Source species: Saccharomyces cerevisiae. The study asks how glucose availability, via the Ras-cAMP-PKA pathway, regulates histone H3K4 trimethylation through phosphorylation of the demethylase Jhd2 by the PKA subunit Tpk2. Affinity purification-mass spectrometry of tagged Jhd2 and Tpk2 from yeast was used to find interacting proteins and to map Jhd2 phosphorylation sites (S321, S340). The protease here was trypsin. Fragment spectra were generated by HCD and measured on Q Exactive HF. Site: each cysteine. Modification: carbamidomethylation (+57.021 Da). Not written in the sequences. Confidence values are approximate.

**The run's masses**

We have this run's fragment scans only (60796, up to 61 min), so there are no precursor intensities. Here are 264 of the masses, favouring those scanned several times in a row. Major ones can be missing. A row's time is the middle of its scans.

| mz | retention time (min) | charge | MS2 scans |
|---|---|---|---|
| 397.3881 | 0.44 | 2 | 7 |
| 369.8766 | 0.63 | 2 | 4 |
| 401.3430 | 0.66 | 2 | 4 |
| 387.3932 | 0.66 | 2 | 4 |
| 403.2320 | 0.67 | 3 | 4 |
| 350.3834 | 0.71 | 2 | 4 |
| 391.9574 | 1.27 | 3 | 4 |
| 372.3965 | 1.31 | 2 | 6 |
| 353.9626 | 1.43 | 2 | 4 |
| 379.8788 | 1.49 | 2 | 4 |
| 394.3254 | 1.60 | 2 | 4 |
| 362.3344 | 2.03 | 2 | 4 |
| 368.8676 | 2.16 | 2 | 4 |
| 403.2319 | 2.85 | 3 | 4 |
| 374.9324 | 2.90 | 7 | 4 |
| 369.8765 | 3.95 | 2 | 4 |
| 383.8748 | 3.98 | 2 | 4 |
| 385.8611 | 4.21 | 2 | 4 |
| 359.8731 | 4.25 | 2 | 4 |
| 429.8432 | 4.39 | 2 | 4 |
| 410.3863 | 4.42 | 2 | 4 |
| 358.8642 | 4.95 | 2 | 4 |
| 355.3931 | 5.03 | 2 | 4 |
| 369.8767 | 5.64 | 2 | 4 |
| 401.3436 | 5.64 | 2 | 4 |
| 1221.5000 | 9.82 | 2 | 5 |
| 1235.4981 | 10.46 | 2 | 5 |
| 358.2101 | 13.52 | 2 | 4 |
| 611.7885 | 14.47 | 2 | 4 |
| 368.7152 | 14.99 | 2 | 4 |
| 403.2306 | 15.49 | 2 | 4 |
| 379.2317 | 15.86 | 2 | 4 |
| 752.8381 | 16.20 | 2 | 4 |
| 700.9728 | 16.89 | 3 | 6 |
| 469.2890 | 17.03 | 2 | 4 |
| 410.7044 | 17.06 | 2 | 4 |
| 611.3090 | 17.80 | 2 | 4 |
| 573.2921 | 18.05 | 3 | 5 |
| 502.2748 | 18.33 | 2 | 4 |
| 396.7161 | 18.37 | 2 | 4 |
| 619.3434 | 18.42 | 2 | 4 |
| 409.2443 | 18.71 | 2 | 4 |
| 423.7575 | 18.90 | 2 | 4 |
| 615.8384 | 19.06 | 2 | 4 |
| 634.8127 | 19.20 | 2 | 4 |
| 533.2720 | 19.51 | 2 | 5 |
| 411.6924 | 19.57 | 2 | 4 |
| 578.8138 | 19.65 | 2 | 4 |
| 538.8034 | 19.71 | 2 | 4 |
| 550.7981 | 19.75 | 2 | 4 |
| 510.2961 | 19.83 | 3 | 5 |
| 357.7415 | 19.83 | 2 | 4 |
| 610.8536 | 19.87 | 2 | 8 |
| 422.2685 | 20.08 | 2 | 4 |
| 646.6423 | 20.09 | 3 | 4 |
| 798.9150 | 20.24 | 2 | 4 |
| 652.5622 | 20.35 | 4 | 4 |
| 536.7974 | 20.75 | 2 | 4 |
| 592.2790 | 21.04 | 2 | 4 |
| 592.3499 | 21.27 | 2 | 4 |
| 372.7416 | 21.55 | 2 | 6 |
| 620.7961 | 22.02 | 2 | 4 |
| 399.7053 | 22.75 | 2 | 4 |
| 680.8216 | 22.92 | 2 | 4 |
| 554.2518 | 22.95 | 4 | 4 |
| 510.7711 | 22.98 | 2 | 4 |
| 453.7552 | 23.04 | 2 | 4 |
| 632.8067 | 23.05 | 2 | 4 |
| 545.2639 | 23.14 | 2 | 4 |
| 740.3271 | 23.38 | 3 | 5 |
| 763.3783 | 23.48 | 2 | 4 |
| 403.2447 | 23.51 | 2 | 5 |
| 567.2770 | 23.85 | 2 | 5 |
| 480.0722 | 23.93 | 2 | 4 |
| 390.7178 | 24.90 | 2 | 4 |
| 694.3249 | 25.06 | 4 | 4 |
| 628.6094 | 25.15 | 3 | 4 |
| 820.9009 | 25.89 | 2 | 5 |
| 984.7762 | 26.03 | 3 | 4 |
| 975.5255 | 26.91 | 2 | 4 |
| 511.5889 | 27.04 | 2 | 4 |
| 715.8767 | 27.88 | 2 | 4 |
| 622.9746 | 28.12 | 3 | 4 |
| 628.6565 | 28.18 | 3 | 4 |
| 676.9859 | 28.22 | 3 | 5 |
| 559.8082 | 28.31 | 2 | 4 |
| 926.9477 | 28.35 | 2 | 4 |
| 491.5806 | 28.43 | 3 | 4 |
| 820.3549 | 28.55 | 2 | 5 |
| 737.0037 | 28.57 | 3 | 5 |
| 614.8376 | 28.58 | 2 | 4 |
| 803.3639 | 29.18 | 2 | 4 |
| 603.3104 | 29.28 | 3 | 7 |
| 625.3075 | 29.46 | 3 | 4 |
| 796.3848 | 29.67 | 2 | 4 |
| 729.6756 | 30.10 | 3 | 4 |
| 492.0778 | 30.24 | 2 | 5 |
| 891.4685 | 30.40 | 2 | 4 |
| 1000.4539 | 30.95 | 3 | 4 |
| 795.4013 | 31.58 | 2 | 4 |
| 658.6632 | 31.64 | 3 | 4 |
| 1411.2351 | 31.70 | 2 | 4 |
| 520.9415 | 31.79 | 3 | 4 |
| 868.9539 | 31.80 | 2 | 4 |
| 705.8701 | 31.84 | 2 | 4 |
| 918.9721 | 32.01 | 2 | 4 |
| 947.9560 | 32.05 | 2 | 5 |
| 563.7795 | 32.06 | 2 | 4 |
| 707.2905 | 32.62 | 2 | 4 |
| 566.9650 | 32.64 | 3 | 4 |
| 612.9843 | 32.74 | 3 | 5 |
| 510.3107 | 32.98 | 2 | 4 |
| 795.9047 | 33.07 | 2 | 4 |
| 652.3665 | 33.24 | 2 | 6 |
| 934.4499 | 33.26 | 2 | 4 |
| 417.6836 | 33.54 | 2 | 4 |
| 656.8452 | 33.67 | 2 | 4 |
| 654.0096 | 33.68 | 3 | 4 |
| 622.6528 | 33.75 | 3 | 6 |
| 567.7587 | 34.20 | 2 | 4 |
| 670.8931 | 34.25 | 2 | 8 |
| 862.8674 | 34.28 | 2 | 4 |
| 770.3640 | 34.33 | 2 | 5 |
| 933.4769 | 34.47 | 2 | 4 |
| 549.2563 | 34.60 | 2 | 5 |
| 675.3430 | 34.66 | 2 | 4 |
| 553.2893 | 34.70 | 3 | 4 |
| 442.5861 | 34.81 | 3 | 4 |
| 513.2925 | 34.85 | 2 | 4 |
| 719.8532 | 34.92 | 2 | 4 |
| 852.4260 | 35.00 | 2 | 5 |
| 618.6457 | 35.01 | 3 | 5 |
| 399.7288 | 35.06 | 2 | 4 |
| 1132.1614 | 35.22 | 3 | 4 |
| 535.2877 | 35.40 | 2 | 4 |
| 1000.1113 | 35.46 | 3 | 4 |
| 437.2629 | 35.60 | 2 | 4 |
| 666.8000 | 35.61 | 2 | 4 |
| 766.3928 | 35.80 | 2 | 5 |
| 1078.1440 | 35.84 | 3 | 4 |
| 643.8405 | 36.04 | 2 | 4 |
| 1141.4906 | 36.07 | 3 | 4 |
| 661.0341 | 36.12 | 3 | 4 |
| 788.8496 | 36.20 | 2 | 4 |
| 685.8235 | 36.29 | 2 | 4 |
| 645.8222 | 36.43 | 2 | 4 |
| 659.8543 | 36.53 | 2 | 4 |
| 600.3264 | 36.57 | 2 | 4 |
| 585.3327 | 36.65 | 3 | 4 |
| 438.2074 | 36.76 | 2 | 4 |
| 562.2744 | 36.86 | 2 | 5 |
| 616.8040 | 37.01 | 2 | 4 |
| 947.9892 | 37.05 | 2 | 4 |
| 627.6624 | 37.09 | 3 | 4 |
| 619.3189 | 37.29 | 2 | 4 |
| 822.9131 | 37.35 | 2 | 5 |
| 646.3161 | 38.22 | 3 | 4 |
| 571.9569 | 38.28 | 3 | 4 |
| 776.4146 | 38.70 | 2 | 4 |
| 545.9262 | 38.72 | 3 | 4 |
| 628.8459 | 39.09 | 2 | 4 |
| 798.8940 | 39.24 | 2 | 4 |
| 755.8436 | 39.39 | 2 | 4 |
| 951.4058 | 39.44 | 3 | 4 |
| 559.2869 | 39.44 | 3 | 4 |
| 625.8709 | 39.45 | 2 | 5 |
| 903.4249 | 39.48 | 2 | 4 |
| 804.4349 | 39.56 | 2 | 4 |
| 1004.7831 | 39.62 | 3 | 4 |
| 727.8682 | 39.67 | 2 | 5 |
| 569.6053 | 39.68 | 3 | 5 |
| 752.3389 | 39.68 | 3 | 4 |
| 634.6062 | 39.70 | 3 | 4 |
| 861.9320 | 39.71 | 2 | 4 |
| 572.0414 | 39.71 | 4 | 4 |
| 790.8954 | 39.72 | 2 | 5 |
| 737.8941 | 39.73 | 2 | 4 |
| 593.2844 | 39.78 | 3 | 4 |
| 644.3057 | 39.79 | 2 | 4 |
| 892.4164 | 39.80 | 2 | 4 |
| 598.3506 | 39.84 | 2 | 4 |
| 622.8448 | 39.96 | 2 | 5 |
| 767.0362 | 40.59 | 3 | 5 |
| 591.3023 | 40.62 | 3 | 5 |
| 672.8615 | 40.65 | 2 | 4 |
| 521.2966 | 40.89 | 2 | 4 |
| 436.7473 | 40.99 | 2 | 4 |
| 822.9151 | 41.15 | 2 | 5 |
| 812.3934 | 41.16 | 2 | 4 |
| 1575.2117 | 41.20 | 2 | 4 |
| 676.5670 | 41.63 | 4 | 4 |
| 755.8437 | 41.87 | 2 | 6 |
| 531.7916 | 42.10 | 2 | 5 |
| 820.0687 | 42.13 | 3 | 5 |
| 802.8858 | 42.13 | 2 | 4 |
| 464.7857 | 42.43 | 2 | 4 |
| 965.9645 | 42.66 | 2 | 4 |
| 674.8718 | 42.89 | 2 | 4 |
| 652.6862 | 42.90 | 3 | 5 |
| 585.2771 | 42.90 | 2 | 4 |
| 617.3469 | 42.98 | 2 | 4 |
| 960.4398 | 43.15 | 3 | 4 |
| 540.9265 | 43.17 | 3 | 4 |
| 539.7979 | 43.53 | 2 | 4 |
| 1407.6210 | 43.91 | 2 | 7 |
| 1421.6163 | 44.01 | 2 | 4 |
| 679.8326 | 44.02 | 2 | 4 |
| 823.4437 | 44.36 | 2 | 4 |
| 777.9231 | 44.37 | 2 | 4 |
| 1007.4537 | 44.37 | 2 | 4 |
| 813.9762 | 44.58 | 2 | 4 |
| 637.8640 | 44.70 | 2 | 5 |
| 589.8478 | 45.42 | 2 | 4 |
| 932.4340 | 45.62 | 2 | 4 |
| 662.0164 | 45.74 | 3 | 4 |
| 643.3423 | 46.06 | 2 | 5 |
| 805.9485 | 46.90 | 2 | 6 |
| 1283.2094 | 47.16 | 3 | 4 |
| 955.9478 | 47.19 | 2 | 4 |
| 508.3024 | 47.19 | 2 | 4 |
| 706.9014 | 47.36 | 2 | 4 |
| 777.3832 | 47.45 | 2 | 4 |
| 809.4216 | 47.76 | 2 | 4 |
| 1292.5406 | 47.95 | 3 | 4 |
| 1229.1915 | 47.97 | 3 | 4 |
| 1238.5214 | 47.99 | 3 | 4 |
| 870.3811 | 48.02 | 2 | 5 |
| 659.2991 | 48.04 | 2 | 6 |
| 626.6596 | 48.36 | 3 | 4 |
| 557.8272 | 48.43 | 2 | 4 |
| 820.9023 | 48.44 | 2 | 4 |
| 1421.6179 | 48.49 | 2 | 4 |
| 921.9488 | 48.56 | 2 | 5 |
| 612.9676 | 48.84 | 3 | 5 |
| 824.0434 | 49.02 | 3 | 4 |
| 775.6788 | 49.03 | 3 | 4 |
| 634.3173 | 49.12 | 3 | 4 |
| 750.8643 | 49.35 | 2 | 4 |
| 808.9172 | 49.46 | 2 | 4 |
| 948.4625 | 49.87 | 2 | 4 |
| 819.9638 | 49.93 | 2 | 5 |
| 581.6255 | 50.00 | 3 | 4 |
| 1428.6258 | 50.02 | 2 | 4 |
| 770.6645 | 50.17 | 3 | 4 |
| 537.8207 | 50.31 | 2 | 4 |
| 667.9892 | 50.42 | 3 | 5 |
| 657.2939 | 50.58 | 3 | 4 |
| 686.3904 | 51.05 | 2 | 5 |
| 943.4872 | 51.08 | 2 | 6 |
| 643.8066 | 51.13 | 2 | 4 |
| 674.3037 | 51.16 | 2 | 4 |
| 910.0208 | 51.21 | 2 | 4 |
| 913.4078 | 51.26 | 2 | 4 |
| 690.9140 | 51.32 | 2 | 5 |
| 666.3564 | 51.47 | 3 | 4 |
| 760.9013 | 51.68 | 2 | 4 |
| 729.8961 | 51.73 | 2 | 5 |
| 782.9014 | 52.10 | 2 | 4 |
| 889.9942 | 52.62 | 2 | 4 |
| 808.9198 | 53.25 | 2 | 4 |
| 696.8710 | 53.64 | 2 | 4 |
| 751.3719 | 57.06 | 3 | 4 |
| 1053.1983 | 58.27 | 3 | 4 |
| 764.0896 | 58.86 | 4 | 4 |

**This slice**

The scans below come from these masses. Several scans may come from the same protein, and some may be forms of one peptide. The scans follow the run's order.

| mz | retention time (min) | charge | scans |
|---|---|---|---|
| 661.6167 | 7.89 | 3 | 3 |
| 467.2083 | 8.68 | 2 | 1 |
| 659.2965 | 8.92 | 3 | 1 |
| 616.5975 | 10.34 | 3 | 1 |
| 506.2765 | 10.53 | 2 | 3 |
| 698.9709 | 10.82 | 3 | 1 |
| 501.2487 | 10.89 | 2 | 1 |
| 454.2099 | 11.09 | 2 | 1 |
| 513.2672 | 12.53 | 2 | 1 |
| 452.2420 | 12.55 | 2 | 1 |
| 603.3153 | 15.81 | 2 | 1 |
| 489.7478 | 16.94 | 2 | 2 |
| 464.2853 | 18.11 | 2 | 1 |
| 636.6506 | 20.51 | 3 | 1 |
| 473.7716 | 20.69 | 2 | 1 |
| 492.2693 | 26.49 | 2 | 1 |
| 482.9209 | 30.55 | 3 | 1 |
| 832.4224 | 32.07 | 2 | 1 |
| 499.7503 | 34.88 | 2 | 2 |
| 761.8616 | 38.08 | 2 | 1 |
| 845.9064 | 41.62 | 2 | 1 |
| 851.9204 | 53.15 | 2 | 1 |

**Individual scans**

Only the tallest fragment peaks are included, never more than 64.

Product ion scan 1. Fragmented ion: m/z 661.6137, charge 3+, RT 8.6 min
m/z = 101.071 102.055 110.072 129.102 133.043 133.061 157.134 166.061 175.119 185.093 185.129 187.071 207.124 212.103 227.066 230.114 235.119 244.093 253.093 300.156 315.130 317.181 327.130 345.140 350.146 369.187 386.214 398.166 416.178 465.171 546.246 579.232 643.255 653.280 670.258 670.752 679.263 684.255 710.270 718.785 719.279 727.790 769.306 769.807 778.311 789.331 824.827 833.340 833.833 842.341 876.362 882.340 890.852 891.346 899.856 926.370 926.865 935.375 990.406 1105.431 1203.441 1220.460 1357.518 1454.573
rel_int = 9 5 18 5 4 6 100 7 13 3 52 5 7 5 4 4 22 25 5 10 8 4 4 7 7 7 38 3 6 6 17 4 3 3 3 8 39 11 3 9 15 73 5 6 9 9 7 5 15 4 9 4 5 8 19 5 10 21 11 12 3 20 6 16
Candidate peptides:
1) LADQTPHDDNSENCPNR: 99%
Fragment matches: 175.119 (y1 +R) | 386.214 (y3 +PN) | 546.246 (y4 +C) | 789.331 (y6 +EN) | 876.362 (y7 +S) | 990.406 (y8 +N) | 1105.431 (y9 +D) | 1220.460 (y10 +D) | 1357.518 (y11 +H) | 679.263 (y11++) | 1454.573 (y12 +P) | 727.790 (y12++) | 778.311 (y13++ +T) | 842.341 (y14++ +Q) | 899.856 (y15++ +D) | 935.375 (y16++ +A) | 185.129 (b2 +LA) | 300.156 (b3 +D) | 369.187 (y3-NH3) | 1203.441 (y10-NH3) | 670.258 (y11-H2O++) | 670.752 (y11-NH3++) | 718.785 (y12-H2O++) | 719.279 (y12-NH3++) | 769.306 (y13-H2O++) | 769.807 (y13-NH3++) | 833.340 (y14-H2O++) | 833.833 (y14-NH3++) | 890.852 (y15-H2O++) | 891.346 (y15-NH3++) | 926.370 (y16-H2O++) | 926.865 (y16-NH3++) | 157.134 (a2) | 187.071 (int. AD) | 207.124 (int. PH-CO) | 212.103 (int. PN) | 230.114 (int. QT) | 235.119 (int. PH) | 244.093 (int. DQ) | 253.093 (int. HD) | 315.130 (int. ADQ) | 327.130 (int. DQT-H2O) | 345.140 (int. DQT) | 350.146 (int. PHD) | 416.178 (int. ADQT) | 465.171 (int. PHDD) | 101.071 (immonium Q) | 102.055 (immonium E) | 110.072 (immonium H) | 133.043 (immonium C(cam))

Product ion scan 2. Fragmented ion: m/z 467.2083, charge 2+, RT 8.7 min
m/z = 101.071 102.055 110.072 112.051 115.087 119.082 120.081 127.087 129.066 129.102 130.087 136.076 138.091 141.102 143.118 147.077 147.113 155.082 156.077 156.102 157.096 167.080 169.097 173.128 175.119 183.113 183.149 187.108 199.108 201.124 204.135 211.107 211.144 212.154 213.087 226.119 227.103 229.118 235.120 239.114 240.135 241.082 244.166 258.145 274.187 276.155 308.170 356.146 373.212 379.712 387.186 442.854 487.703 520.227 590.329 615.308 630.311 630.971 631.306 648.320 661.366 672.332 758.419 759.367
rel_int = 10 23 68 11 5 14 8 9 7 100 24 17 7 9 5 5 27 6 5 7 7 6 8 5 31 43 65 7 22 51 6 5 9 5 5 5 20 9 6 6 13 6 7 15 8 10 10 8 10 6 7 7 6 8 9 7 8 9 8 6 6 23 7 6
Candidate peptides:
1) TCGPDEVR: 65%
Fragment matches: 175.119 (y1 +R) | 274.187 (y2 +V) | 615.308 (y5 +PDE) | 672.332 (y6 +G) | 102.055 (immonium E)

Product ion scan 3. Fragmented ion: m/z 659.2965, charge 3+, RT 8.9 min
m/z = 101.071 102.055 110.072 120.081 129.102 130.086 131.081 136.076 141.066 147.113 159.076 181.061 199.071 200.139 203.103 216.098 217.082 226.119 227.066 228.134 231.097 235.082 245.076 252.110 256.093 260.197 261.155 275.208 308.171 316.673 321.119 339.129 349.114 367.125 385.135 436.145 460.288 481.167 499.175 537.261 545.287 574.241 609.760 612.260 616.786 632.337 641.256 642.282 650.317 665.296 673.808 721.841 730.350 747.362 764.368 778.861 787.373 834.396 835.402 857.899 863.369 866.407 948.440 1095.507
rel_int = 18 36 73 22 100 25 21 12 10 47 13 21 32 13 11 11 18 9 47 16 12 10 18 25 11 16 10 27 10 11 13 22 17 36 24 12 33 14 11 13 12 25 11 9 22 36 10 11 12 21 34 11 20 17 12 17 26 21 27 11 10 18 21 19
Candidate peptides:
1) EDGTNINHFNSDGDGQKK: 99%
Fragment matches: 147.113 (y1 +K) | 275.208 (y2 +K) | 460.288 (y4 +GQ) | 632.337 (y6 +GD) | 316.673 (y6++) | 747.362 (y7 +D) | 834.396 (y8 +S) | 948.440 (y9 +N) | 1095.507 (y10 +F) | 616.786 (y11++ +H) | 673.808 (y12++ +N) | 730.350 (y13++ +I) | 787.373 (y14++ +N) | 866.407 (y16++ +GT) | 245.076 (b2 +ED) | 129.102 (y1-H2O) | 130.086 (y1-NH3) | 665.296 (y12-NH3++) | 721.841 (y13-NH3++) | 778.861 (y14-NH3++) | 857.899 (y16-NH3++) | 227.066 (b2-H2O) | 385.135 (b4-H2O) | 499.175 (b5-H2O) | 612.260 (b6-H2O) | 863.369 (b8-H2O) | 102.055 (a1) | 217.082 (a2) | 131.081 (int. GT-CO) | 141.066 (int. GT-H2O) | 159.076 (int. GT) | 200.139 (int. NI-CO) | 216.098 (int. TN) | 228.134 (int. NI) | 252.110 (int. NH) | 101.071 (immonium Q) | 110.072 (immonium H) | 120.081 (immonium F)

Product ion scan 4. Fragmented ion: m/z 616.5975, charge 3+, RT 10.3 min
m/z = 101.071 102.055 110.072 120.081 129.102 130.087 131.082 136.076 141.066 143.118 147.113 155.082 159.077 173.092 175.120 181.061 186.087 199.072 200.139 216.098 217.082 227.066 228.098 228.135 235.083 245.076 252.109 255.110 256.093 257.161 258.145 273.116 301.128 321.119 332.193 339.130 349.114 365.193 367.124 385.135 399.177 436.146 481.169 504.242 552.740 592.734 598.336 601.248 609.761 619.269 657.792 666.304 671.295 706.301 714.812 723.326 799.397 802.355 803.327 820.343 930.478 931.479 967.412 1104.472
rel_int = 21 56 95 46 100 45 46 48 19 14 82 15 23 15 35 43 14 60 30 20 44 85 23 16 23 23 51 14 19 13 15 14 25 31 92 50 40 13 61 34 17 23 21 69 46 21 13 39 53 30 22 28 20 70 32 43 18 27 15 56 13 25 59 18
Relative to scan 3, this peptide measures about 128.10 Da lighter. The peaks in common include scan 3's b2 and y1. Shifted by that mass: that scan's y4 to 332.193 (y3 here), y6 to 504.242 (y5 here), y7 to 619.269 (y6 here), y8 to 706.301 (y7 here), y9 to 820.343 (y8 here).
Candidate peptides:
1) EDGTNINHFNSDGDGQK: 99%
Fragment matches: 147.113 (y1 +K) | 332.193 (y3 +GQ) | 504.242 (y5 +GD) | 619.269 (y6 +D) | 706.301 (y7 +S) | 820.343 (y8 +N) | 967.412 (y9 +F) | 1104.472 (y10 +H) | 552.740 (y10++) | 609.761 (y11++ +N) | 666.304 (y12++ +I) | 723.326 (y13++ +N) | 802.355 (y15++ +GT) | 245.076 (b2 +ED) | 129.102 (y1-H2O) | 130.087 (y1-NH3) | 257.161 (y2-H2O) | 258.145 (y2-NH3) | 657.792 (y12-NH3++) | 714.812 (y13-NH3++) | 227.066 (b2-H2O) | 385.135 (b4-H2O) | 102.055 (a1) | 217.082 (a2) | 131.082 (int. GT-CO) | 141.066 (int. GT-H2O) | 159.077 (int. GT) | 186.087 (int. GQ) | 200.139 (int. NI-CO) | 216.098 (int. TN) | 228.135 (int. NI) | 252.109 (int. NH) | 365.193 (int. INH) | 399.177 (int. NHF) | 101.071 (immonium Q) | 110.072 (immonium H) | 120.081 (immonium F)

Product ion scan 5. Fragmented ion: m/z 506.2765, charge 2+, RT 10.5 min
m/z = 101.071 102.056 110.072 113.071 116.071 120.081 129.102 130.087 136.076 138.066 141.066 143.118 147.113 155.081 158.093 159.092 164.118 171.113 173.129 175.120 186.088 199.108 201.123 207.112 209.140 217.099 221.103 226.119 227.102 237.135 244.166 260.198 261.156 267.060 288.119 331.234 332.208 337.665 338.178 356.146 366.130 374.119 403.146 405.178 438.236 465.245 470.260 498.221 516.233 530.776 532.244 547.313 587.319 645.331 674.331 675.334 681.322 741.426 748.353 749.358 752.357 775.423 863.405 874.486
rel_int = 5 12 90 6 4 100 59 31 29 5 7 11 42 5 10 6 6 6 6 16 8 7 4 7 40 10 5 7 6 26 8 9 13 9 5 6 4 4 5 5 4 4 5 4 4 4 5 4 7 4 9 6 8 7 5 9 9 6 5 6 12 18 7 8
Candidate peptides:
1) HVLDSEAIK: 99%
Fragment matches: 147.113 (y1 +K) | 260.198 (y2 +I) | 331.234 (y3 +A) | 547.313 (y5 +SE) | 775.423 (y7 +LD) | 874.486 (y8 +V) | 237.135 (b2 +HV) | 465.245 (b4 +LD) | 681.322 (b6 +SE) | 752.357 (b7 +A) | 129.102 (y1-H2O) | 130.087 (y1-NH3) | 332.208 (b3-H2O) | 209.140 (a2) | 288.119 (int. SEA) | 403.146 (int. DSEA) | 102.056 (immonium E) | 110.072 (immonium H)

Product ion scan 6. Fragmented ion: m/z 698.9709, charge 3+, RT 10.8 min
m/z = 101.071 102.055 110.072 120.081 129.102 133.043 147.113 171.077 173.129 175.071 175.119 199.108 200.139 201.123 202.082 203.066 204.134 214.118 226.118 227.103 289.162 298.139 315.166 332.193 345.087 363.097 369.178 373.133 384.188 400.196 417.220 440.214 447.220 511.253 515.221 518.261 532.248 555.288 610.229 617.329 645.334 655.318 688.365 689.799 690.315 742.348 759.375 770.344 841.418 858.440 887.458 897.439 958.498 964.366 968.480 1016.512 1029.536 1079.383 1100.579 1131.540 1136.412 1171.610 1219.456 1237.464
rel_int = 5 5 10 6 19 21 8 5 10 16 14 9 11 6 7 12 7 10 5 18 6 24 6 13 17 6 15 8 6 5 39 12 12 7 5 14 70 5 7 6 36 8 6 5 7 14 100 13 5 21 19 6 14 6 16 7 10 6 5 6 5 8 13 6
Candidate peptides:
1) DSCTENKEDGTVNIDQNR: 99%
Fragment matches: 175.119 (y1 +R) | 289.162 (y2 +N) | 417.220 (y3 +Q) | 532.248 (y4 +D) | 645.334 (y5 +I) | 759.375 (y6 +N) | 858.440 (y7 +V) | 1016.512 (y9 +GT) | 1131.540 (y10 +D) | 203.066 (b2 +DS) | 363.097 (b3 +C) | 964.366 (b8) | 1136.412 (b10 +DG) | 1237.464 (b11 +T) | 400.196 (y3-NH3) | 515.221 (y4-NH3) | 742.348 (y6-NH3) | 841.418 (y7-NH3) | 345.087 (b3-H2O) | 1219.456 (b11-H2O) | 610.229 (b11-H2O++) | 175.071 (a2) | 173.129 (int. TV-CO) | 201.123 (int. TV) | 214.118 (int. VN) | 315.166 (int. TVN) | 101.071 (immonium Q) | 102.055 (immonium E) | 133.043 (immonium C(cam))

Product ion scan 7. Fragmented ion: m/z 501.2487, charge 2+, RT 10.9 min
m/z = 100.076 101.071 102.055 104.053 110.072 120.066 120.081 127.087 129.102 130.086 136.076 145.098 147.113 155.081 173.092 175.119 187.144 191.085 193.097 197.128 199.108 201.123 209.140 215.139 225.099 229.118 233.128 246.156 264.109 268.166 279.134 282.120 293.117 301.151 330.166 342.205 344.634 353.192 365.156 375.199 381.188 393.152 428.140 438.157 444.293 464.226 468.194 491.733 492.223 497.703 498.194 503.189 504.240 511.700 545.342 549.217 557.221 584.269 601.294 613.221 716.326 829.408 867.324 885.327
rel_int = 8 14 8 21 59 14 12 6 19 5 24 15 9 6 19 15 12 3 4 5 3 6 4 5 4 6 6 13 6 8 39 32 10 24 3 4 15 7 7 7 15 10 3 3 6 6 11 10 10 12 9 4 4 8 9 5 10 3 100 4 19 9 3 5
Candidate peptides:
1) ATIDPEEAR: 99%
Fragment matches: 175.119 (y1 +R) | 246.156 (y2 +A) | 375.199 (y3 +E) | 504.240 (y4 +E) | 601.294 (y5 +P) | 301.151 (y5++) | 716.326 (y6 +D) | 829.408 (y7 +I) | 173.092 (b2 +AT) | 584.269 (y5-NH3) | 155.081 (b2-H2O) | 268.166 (b3-H2O) | 145.098 (a2) | 330.166 (int. TID) | 102.055 (immonium E)

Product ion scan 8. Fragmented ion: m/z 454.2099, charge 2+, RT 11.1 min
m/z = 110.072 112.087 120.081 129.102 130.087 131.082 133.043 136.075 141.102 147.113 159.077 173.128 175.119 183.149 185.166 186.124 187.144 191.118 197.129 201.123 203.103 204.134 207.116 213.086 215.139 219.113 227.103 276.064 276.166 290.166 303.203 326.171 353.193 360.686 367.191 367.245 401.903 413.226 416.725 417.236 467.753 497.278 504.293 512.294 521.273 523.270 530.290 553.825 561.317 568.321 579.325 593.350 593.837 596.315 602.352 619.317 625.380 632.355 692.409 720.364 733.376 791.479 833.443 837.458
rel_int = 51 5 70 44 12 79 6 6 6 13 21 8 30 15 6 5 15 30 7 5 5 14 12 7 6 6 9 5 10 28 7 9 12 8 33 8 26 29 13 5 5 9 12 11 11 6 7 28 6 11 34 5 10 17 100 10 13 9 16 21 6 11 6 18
Candidate peptides:
1) CDAGVVMR: 90%
Fragment matches: 175.119 (y1 +R) | 504.293 (y4 +VVM) | 561.317 (y5 +G) | 632.355 (y6 +A) | 276.064 (b2 +CD) | 133.043 (a1) | 112.087 (immonium R-NH3)

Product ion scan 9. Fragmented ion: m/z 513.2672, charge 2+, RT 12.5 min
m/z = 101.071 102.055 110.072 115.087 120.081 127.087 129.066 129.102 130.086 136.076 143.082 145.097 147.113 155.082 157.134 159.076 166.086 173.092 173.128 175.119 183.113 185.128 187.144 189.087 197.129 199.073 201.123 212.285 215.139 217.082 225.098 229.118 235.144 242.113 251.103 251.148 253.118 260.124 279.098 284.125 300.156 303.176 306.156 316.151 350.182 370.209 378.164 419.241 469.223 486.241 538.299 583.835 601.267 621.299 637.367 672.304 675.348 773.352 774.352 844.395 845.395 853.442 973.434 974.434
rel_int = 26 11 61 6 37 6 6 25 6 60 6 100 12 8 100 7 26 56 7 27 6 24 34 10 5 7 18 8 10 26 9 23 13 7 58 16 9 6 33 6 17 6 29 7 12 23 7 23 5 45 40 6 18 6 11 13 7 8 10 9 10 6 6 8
Candidate peptides:
1) TASEVPAHLT: 99%
Fragment matches: 370.209 (y3 +HLT) | 538.299 (y5 +PA) | 637.367 (y6 +V) | 853.442 (y8 +SE) | 173.092 (b2 +TA) | 260.124 (b3 +S) | 102.055 (y1-H2O) | 215.139 (y2-H2O) | 155.082 (b2-H2O) | 242.113 (b3-H2O) | 145.097 (a2) | 306.156 (int. PAH) | 316.151 (int. SEV) | 419.241 (int. PAHL) | 110.072 (immonium H)

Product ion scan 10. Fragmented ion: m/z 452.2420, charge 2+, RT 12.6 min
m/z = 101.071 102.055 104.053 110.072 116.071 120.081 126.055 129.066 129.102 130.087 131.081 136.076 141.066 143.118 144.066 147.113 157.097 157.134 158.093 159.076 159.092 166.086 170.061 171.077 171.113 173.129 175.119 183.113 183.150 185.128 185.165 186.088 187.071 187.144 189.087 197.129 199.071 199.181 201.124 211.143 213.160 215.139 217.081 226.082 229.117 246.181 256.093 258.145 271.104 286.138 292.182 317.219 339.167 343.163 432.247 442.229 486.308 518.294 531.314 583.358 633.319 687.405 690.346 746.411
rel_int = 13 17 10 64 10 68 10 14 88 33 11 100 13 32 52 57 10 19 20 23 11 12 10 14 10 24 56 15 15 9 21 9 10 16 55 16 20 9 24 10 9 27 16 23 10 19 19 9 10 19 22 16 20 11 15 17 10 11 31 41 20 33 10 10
Candidate peptides:
1) DTGVVDAVK: 99%
Fragment matches: 147.113 (y1 +K) | 246.181 (y2 +V) | 317.219 (y3 +A) | 432.247 (y4 +D) | 531.314 (y5 +V) | 687.405 (y7 +GV) | 217.081 (b2 +DT) | 129.102 (y1-H2O) | 130.087 (y1-NH3) | 199.071 (b2-H2O) | 256.093 (b3-H2O) | 189.087 (a2) | 258.145 (int. TGV) | 286.138 (int. VDA)

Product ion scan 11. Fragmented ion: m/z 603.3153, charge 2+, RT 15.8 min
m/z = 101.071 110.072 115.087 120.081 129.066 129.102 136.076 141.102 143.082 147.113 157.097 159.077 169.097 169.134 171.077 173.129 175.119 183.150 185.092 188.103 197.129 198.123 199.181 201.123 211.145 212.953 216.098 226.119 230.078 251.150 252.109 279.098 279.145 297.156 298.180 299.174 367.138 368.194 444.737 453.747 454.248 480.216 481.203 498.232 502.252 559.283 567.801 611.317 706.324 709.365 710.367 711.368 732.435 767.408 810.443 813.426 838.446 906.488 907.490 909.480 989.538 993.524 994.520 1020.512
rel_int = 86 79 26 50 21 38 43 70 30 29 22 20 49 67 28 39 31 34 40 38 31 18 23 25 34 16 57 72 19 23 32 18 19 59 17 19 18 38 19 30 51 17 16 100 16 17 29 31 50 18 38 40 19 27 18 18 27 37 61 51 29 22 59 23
Candidate peptides:
1) APQAAGVIHNDL: 99%
Fragment matches: 498.232 (y4) | 611.317 (y5 +I) | 767.408 (y7 +GV) | 838.446 (y8 +A) | 909.480 (y9 +A) | 567.801 (y11++ +PQ) | 169.097 (b2 +AP) | 297.156 (b3 +Q) | 368.194 (b4 +A) | 480.216 (y4-H2O) | 481.203 (y4-NH3) | 1020.512 (y10-NH3) | 559.283 (y11-NH3++) | 279.145 (b3-H2O) | 141.102 (a2) | 299.174 (int. AAGV) | 367.138 (int. HND) | 101.071 (immonium Q) | 110.072 (immonium H)

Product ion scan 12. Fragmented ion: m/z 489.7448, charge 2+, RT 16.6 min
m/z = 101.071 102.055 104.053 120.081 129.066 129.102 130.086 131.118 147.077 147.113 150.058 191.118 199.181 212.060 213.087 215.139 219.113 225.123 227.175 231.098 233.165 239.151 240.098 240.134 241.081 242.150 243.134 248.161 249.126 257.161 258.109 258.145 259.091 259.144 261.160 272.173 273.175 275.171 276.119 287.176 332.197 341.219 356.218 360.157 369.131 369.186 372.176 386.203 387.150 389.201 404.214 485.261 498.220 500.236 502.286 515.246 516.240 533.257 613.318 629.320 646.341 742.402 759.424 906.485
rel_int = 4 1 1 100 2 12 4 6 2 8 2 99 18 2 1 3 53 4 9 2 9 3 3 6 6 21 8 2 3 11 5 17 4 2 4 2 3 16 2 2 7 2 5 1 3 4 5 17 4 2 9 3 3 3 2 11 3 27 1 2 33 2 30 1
Candidate peptides:
1) EEMDLITK: 90%
Fragment matches: 147.113 (y1 +K) | 248.161 (y2 +T) | 259.091 (b2 +EE) | 129.102 (y1-H2O) | 130.086 (y1-NH3) | 241.081 (b2-H2O) | 102.055 (a1) | 231.098 (a2) | 104.053 (immonium M)

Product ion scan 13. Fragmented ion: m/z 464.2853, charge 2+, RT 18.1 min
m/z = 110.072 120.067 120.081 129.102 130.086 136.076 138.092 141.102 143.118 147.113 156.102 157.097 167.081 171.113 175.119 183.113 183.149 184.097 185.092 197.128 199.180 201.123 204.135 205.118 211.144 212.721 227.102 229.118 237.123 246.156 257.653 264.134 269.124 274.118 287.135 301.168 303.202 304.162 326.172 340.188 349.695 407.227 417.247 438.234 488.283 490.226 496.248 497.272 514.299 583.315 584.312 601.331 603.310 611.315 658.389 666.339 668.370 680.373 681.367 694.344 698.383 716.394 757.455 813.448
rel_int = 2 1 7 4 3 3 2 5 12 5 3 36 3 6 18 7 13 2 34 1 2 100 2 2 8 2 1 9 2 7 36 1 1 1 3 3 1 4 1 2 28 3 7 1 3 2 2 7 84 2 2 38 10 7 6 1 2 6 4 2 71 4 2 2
Candidate peptides:
1) GIVGLANVGK: 90%
Fragment matches: 147.113 (y1 +K) | 204.135 (y2 +G) | 303.202 (y3 +V) | 417.247 (y4 +N) | 488.283 (y5 +A) | 658.389 (y7 +GL) | 757.455 (y8 +V) | 171.113 (b2 +GI) | 129.102 (y1-H2O) | 130.086 (y1-NH3) | 143.118 (a2)

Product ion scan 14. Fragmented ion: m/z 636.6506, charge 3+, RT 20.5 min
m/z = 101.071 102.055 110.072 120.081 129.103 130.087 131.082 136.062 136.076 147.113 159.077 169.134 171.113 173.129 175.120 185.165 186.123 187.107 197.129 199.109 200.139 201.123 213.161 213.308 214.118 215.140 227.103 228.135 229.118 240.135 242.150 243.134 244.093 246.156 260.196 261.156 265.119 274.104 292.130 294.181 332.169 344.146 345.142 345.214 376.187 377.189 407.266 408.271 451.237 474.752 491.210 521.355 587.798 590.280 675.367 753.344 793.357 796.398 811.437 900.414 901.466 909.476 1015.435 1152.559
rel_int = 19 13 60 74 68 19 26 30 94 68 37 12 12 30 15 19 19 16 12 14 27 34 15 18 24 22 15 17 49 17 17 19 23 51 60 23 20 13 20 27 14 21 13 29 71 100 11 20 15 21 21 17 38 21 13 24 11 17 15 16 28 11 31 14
Candidate peptides:
1) YETVHYLTPEAQTDIK: 80%
Fragment matches: 147.113 (y1 +K) | 260.196 (y2 +I) | 675.367 (y6) | 901.466 (y8 +PE) | 451.237 (y8++) | 793.357 (b6) | 129.103 (y1-H2O) | 130.087 (y1-NH3) | 265.119 (a2) | 345.142 (int. QTD) | 101.071 (immonium Q) | 102.055 (immonium E) | 110.072 (immonium H) | 136.076 (immonium Y)

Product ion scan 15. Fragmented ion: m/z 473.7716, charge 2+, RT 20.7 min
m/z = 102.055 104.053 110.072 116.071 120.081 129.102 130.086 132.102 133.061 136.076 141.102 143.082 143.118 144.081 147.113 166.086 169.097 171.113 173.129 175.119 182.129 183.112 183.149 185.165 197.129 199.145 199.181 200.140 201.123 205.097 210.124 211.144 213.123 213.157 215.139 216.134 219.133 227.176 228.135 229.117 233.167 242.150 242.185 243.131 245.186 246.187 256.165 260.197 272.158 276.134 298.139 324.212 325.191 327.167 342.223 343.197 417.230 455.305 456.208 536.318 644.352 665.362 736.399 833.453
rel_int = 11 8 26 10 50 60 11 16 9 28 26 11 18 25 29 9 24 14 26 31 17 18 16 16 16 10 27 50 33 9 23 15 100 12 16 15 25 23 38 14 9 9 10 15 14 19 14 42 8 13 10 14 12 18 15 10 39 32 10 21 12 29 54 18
Candidate peptides:
1) LPAEFITR: 99%
Fragment matches: 175.119 (y1 +R) | 536.318 (y4 +FIT) | 665.362 (y5 +E) | 736.399 (y6 +A) | 833.453 (y7 +P) | 417.230 (y7++) | 211.144 (b2 +LP) | 183.149 (a2) | 102.055 (immonium E) | 120.081 (immonium F)

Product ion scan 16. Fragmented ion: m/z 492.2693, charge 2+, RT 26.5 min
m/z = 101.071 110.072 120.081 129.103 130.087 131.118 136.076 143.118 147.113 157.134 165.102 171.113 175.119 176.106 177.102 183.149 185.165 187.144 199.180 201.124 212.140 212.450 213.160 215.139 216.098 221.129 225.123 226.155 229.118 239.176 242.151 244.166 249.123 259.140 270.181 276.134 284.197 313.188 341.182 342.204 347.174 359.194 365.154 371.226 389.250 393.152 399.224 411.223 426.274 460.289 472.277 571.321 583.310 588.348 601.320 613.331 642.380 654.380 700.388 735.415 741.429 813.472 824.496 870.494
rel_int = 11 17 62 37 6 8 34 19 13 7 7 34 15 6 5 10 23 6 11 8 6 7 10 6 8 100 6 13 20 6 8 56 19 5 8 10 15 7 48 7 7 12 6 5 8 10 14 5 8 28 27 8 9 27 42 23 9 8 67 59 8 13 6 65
Candidate peptides:
1) TFFQAITR: 99%
Fragment matches: 175.119 (y1 +R) | 389.250 (y3 +IT) | 460.289 (y4 +A) | 588.348 (y5 +Q) | 735.415 (y6 +F) | 249.123 (b2 +TF) | 259.140 (y2-NH3) | 571.321 (y5-NH3) | 221.129 (a2) | 313.188 (int. QAI) | 347.174 (int. FQA) | 101.071 (immonium Q) | 120.081 (immonium F)

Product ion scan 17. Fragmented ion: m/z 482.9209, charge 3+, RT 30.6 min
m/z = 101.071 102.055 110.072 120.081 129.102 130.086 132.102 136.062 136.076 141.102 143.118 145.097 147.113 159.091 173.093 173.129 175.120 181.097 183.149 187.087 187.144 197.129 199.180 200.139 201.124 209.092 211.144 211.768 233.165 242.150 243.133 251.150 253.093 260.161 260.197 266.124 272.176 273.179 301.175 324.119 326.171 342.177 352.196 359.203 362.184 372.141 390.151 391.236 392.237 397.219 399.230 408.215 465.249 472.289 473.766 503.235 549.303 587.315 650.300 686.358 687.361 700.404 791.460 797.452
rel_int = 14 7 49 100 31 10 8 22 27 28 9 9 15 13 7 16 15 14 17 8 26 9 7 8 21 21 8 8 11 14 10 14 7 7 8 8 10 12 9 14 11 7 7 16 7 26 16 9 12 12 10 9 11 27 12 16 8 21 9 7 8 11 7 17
Candidate peptides:
1) HDHIFPLDLPSR: 99%
Fragment matches: 175.120 (y1 +R) | 359.203 (y3 +PS) | 472.289 (y4 +L) | 587.315 (y5 +D) | 700.404 (y6 +L) | 797.452 (y7 +P) | 399.230 (y7++) | 253.093 (b2 +HD) | 390.151 (b3 +H) | 503.235 (b4 +I) | 650.300 (b5 +F) | 342.177 (y3-NH3) | 372.141 (b3-H2O) | 326.171 (int. PLD) | 110.072 (immonium H) | 120.081 (immonium F)

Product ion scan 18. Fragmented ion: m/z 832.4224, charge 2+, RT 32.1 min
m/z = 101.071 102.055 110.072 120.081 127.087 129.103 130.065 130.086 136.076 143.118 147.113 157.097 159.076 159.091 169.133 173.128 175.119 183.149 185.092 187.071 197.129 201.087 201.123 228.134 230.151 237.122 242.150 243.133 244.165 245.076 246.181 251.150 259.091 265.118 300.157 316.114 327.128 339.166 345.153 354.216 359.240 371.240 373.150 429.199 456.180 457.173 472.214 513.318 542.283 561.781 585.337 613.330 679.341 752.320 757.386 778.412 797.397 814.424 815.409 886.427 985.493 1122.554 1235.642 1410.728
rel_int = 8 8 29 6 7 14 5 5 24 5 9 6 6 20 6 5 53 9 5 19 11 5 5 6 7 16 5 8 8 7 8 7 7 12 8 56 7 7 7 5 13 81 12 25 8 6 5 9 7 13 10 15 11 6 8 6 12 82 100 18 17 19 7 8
Candidate peptides:
1) DAEIIHVEGDVDPVR: 90%
Fragment matches: 175.119 (y1 +R) | 371.240 (y3 +PV) | 585.337 (y5 +VD) | 757.386 (y7 +GD) | 886.427 (y8 +E) | 985.493 (y9 +V) | 1122.554 (y10 +H) | 561.781 (y10++) | 1235.642 (y11 +I) | 187.071 (b2 +DA) | 316.114 (b3 +E) | 429.199 (b4 +I) | 542.283 (b5 +I) | 679.341 (b6 +H) | 778.412 (b7 +V) | 354.216 (y3-NH3) | 159.076 (a2) | 169.133 (int. PV-CO) | 197.129 (int. PV) | 201.087 (int. AE) | 243.133 (int. EI) | 251.150 (int. IH) | 102.055 (immonium E) | 110.072 (immonium H)

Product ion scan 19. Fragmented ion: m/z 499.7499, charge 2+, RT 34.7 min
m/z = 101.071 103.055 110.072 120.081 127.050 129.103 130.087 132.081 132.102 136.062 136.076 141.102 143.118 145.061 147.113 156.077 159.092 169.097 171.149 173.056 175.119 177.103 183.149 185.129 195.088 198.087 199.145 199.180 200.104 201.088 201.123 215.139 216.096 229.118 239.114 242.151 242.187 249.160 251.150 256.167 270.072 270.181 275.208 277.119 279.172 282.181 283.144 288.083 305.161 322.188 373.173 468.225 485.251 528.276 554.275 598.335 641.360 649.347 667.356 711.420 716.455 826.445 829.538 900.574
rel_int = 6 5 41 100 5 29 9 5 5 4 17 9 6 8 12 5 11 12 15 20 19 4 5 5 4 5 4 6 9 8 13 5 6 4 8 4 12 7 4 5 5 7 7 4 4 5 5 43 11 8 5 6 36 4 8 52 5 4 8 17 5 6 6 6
Candidate peptides:
1) DGDIIYFR: 99%
Fragment matches: 175.119 (y1 +R) | 322.188 (y2 +F) | 485.251 (y3 +Y) | 598.335 (y4 +I) | 711.420 (y5 +I) | 826.445 (y6 +D) | 173.056 (b2 +DG) | 288.083 (b3 +D) | 305.161 (y2-NH3) | 468.225 (y3-NH3) | 270.072 (b3-H2O) | 145.061 (a2) | 201.123 (int. DI-CO) | 229.118 (int. DI) | 120.081 (immonium F) | 136.076 (immonium Y)

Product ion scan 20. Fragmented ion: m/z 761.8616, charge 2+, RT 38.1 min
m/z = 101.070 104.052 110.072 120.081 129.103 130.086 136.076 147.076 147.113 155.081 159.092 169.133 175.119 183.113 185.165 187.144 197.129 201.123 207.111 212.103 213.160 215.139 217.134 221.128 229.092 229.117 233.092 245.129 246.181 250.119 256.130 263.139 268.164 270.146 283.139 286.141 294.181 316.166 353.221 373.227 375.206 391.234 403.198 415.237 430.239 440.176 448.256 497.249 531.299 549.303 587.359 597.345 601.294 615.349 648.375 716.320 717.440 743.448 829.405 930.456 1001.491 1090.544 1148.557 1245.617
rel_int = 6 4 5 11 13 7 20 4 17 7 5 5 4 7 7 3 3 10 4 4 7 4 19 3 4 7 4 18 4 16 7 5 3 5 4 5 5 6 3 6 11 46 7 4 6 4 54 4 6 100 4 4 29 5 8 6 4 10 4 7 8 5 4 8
Relative to scan 7, the neutral mass is about 521.23 Da heavier. The peaks in common include scan 7's y1, y5, y6 and y7.
Candidate peptides:
1) NYPFATIDPEEAR: 99%
Fragment matches: 175.119 (y1 +R) | 601.294 (y5) | 716.320 (y6 +D) | 829.405 (y7 +I) | 930.456 (y8 +T) | 1001.491 (y9 +A) | 1148.557 (y10 +F) | 1245.617 (y11 +P) | 250.119 (a2) | 316.166 (int. PFA) | 120.081 (immonium F) | 136.076 (immonium Y)

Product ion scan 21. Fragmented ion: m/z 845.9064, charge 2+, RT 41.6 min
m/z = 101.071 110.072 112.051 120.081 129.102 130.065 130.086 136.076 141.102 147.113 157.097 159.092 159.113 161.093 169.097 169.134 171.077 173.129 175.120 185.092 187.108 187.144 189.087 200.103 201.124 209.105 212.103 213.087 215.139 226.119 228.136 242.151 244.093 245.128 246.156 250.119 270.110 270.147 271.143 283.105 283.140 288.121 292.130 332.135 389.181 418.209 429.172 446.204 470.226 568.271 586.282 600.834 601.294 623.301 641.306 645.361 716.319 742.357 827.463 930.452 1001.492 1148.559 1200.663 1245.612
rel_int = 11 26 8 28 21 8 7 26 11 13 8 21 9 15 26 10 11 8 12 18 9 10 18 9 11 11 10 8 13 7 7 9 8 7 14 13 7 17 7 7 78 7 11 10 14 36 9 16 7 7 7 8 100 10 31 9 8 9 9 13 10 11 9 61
Against scan 20, this peptide measures about 168.09 Da heavier. Recurring here: that scan's y1, y5, y6, y8, y9, y10 and y11.
Candidate peptides:
1) PANYPFATIDPEEAR: 99%
Fragment matches: 175.120 (y1 +R) | 246.156 (y2 +A) | 601.294 (y5 +PEE) | 716.319 (y6 +D) | 930.452 (y8 +TI) | 1001.492 (y9 +A) | 1148.559 (y10 +F) | 1245.612 (y11 +P) | 169.097 (b2 +PA) | 283.140 (b3 +N) | 446.204 (b4 +Y) | 429.172 (b4-NH3) | 141.102 (a2) | 418.209 (a4) | 185.092 (int. DP-CO) | 187.144 (int. TI-CO) | 213.087 (int. DP) | 215.139 (int. TI) | 245.128 (int. PF) | 120.081 (immonium F) | 136.076 (immonium Y)

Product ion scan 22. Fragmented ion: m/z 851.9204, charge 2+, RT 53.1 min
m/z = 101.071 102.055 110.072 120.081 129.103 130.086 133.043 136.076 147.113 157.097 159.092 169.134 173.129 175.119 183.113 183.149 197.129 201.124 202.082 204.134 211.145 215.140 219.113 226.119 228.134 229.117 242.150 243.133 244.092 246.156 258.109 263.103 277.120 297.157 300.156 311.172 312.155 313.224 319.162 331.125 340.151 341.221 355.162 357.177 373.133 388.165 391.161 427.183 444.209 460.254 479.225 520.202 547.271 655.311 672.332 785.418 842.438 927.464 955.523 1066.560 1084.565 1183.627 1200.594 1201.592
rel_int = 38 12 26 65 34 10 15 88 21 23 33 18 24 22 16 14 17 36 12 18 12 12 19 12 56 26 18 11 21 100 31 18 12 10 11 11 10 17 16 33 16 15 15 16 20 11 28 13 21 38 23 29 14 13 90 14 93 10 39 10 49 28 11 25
Candidate peptides:
1) FDQEVEIGIPDVDAR: 99%
Fragment matches: 175.119 (y1 +R) | 246.156 (y2 +A) | 460.254 (y4 +VD) | 672.332 (y6 +PD) | 785.418 (y7 +I) | 842.438 (y8 +G) | 955.523 (y9 +I) | 1084.565 (y10 +E) | 1183.627 (y11 +V) | 263.103 (b2 +FD) | 391.161 (b3 +Q) | 520.202 (b4 +E) | 655.311 (y6-NH3) | 1066.560 (y10-H2O) | 300.156 (int. EIG) | 312.155 (int. PDV) | 357.177 (int. QEV) | 373.133 (int. DQE) | 427.183 (int. PDVD) | 101.071 (immonium Q) | 102.055 (immonium E) | 120.081 (immonium F)

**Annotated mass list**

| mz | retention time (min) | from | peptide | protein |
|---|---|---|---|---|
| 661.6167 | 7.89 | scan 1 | LADQTPHDDNSENCPNR | BNI5 |
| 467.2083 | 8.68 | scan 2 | TCGPDEVR (uncertain) | OLA1, if the peptide is right |
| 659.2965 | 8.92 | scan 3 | EDGTNINHFNSDGDGQKK | BNI5 |
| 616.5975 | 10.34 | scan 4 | EDGTNINHFNSDGDGQK | BNI5 |
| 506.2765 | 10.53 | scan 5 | HVLDSEAIK | AFG2 |
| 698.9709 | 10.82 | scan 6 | DSCTENKEDGTVNIDQNR | BNI5 |
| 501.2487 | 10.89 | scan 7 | ATIDPEEAR | OLA1 |
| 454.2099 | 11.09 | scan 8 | CDAGVVMR | DLD3 |
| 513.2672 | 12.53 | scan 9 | TASEVPAHLT | OLA1 |
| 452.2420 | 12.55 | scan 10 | DTGVVDAVK | BNI5 |
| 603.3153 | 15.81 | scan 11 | APQAAGVIHNDL | OLA1 |
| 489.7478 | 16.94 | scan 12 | EEMDLITK | OLA1 |
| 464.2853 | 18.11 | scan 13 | GIVGLANVGK | OLA1 (or a close relative) |
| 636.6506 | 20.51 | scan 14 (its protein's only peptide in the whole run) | YETVHYLTPEAQTDIK (uncertain) | DRE2, if the peptide is right (rests on one peptide) |
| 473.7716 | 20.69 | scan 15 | LPAEFITR | AFG2 |
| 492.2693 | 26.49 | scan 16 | TFFQAITR | OLA1 |
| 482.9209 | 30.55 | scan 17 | HDHIFPLDLPSR | DLD3 |
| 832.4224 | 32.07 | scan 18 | DAEIIHVEGDVDPVR | OLA1 |
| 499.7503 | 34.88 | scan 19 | DGDIIYFR | OLA1 |
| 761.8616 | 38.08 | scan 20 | NYPFATIDPEEAR | OLA1 |
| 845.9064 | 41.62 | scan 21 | PANYPFATIDPEEAR | OLA1 |
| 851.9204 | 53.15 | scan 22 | FDQEVEIGIPDVDAR | AFG2 |

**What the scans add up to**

- Scans 1, 3, 4, 6 and 10: 5 peptides of Bud neck protein 5 (BNI5, P53890). These scans cover residues 47-55, 142-159, 253-269 and 291-308 of its 448 residues.
- Scans 5, 15 and 22: 3 peptides of ATPase family gene 2 protein (AFG2, P32794). These scans cover residues 30-37, 405-419 and 435-443 of its 780 residues.
- Scans 7, 9, 11, 12, 13, 16, 18, 19, 20 and 21: 10 peptides of Obg-like ATPase 1 (OLA1, P38219). These scans cover residues 24-33, 35-42, 48-62, 80-89, 129-143, 185-192, 329-340 and 381-388 of its 394 residues. 1 of the peptides could also come from a close relative. Scan 2 may belong here too.
- Scans 8 and 17: 2 peptides of D-2-hydroxyglutarate--pyruvate transhydrogenase DLD3 (DLD3, P39976). These scans cover residues 136-143 and 152-163 of its 496 residues.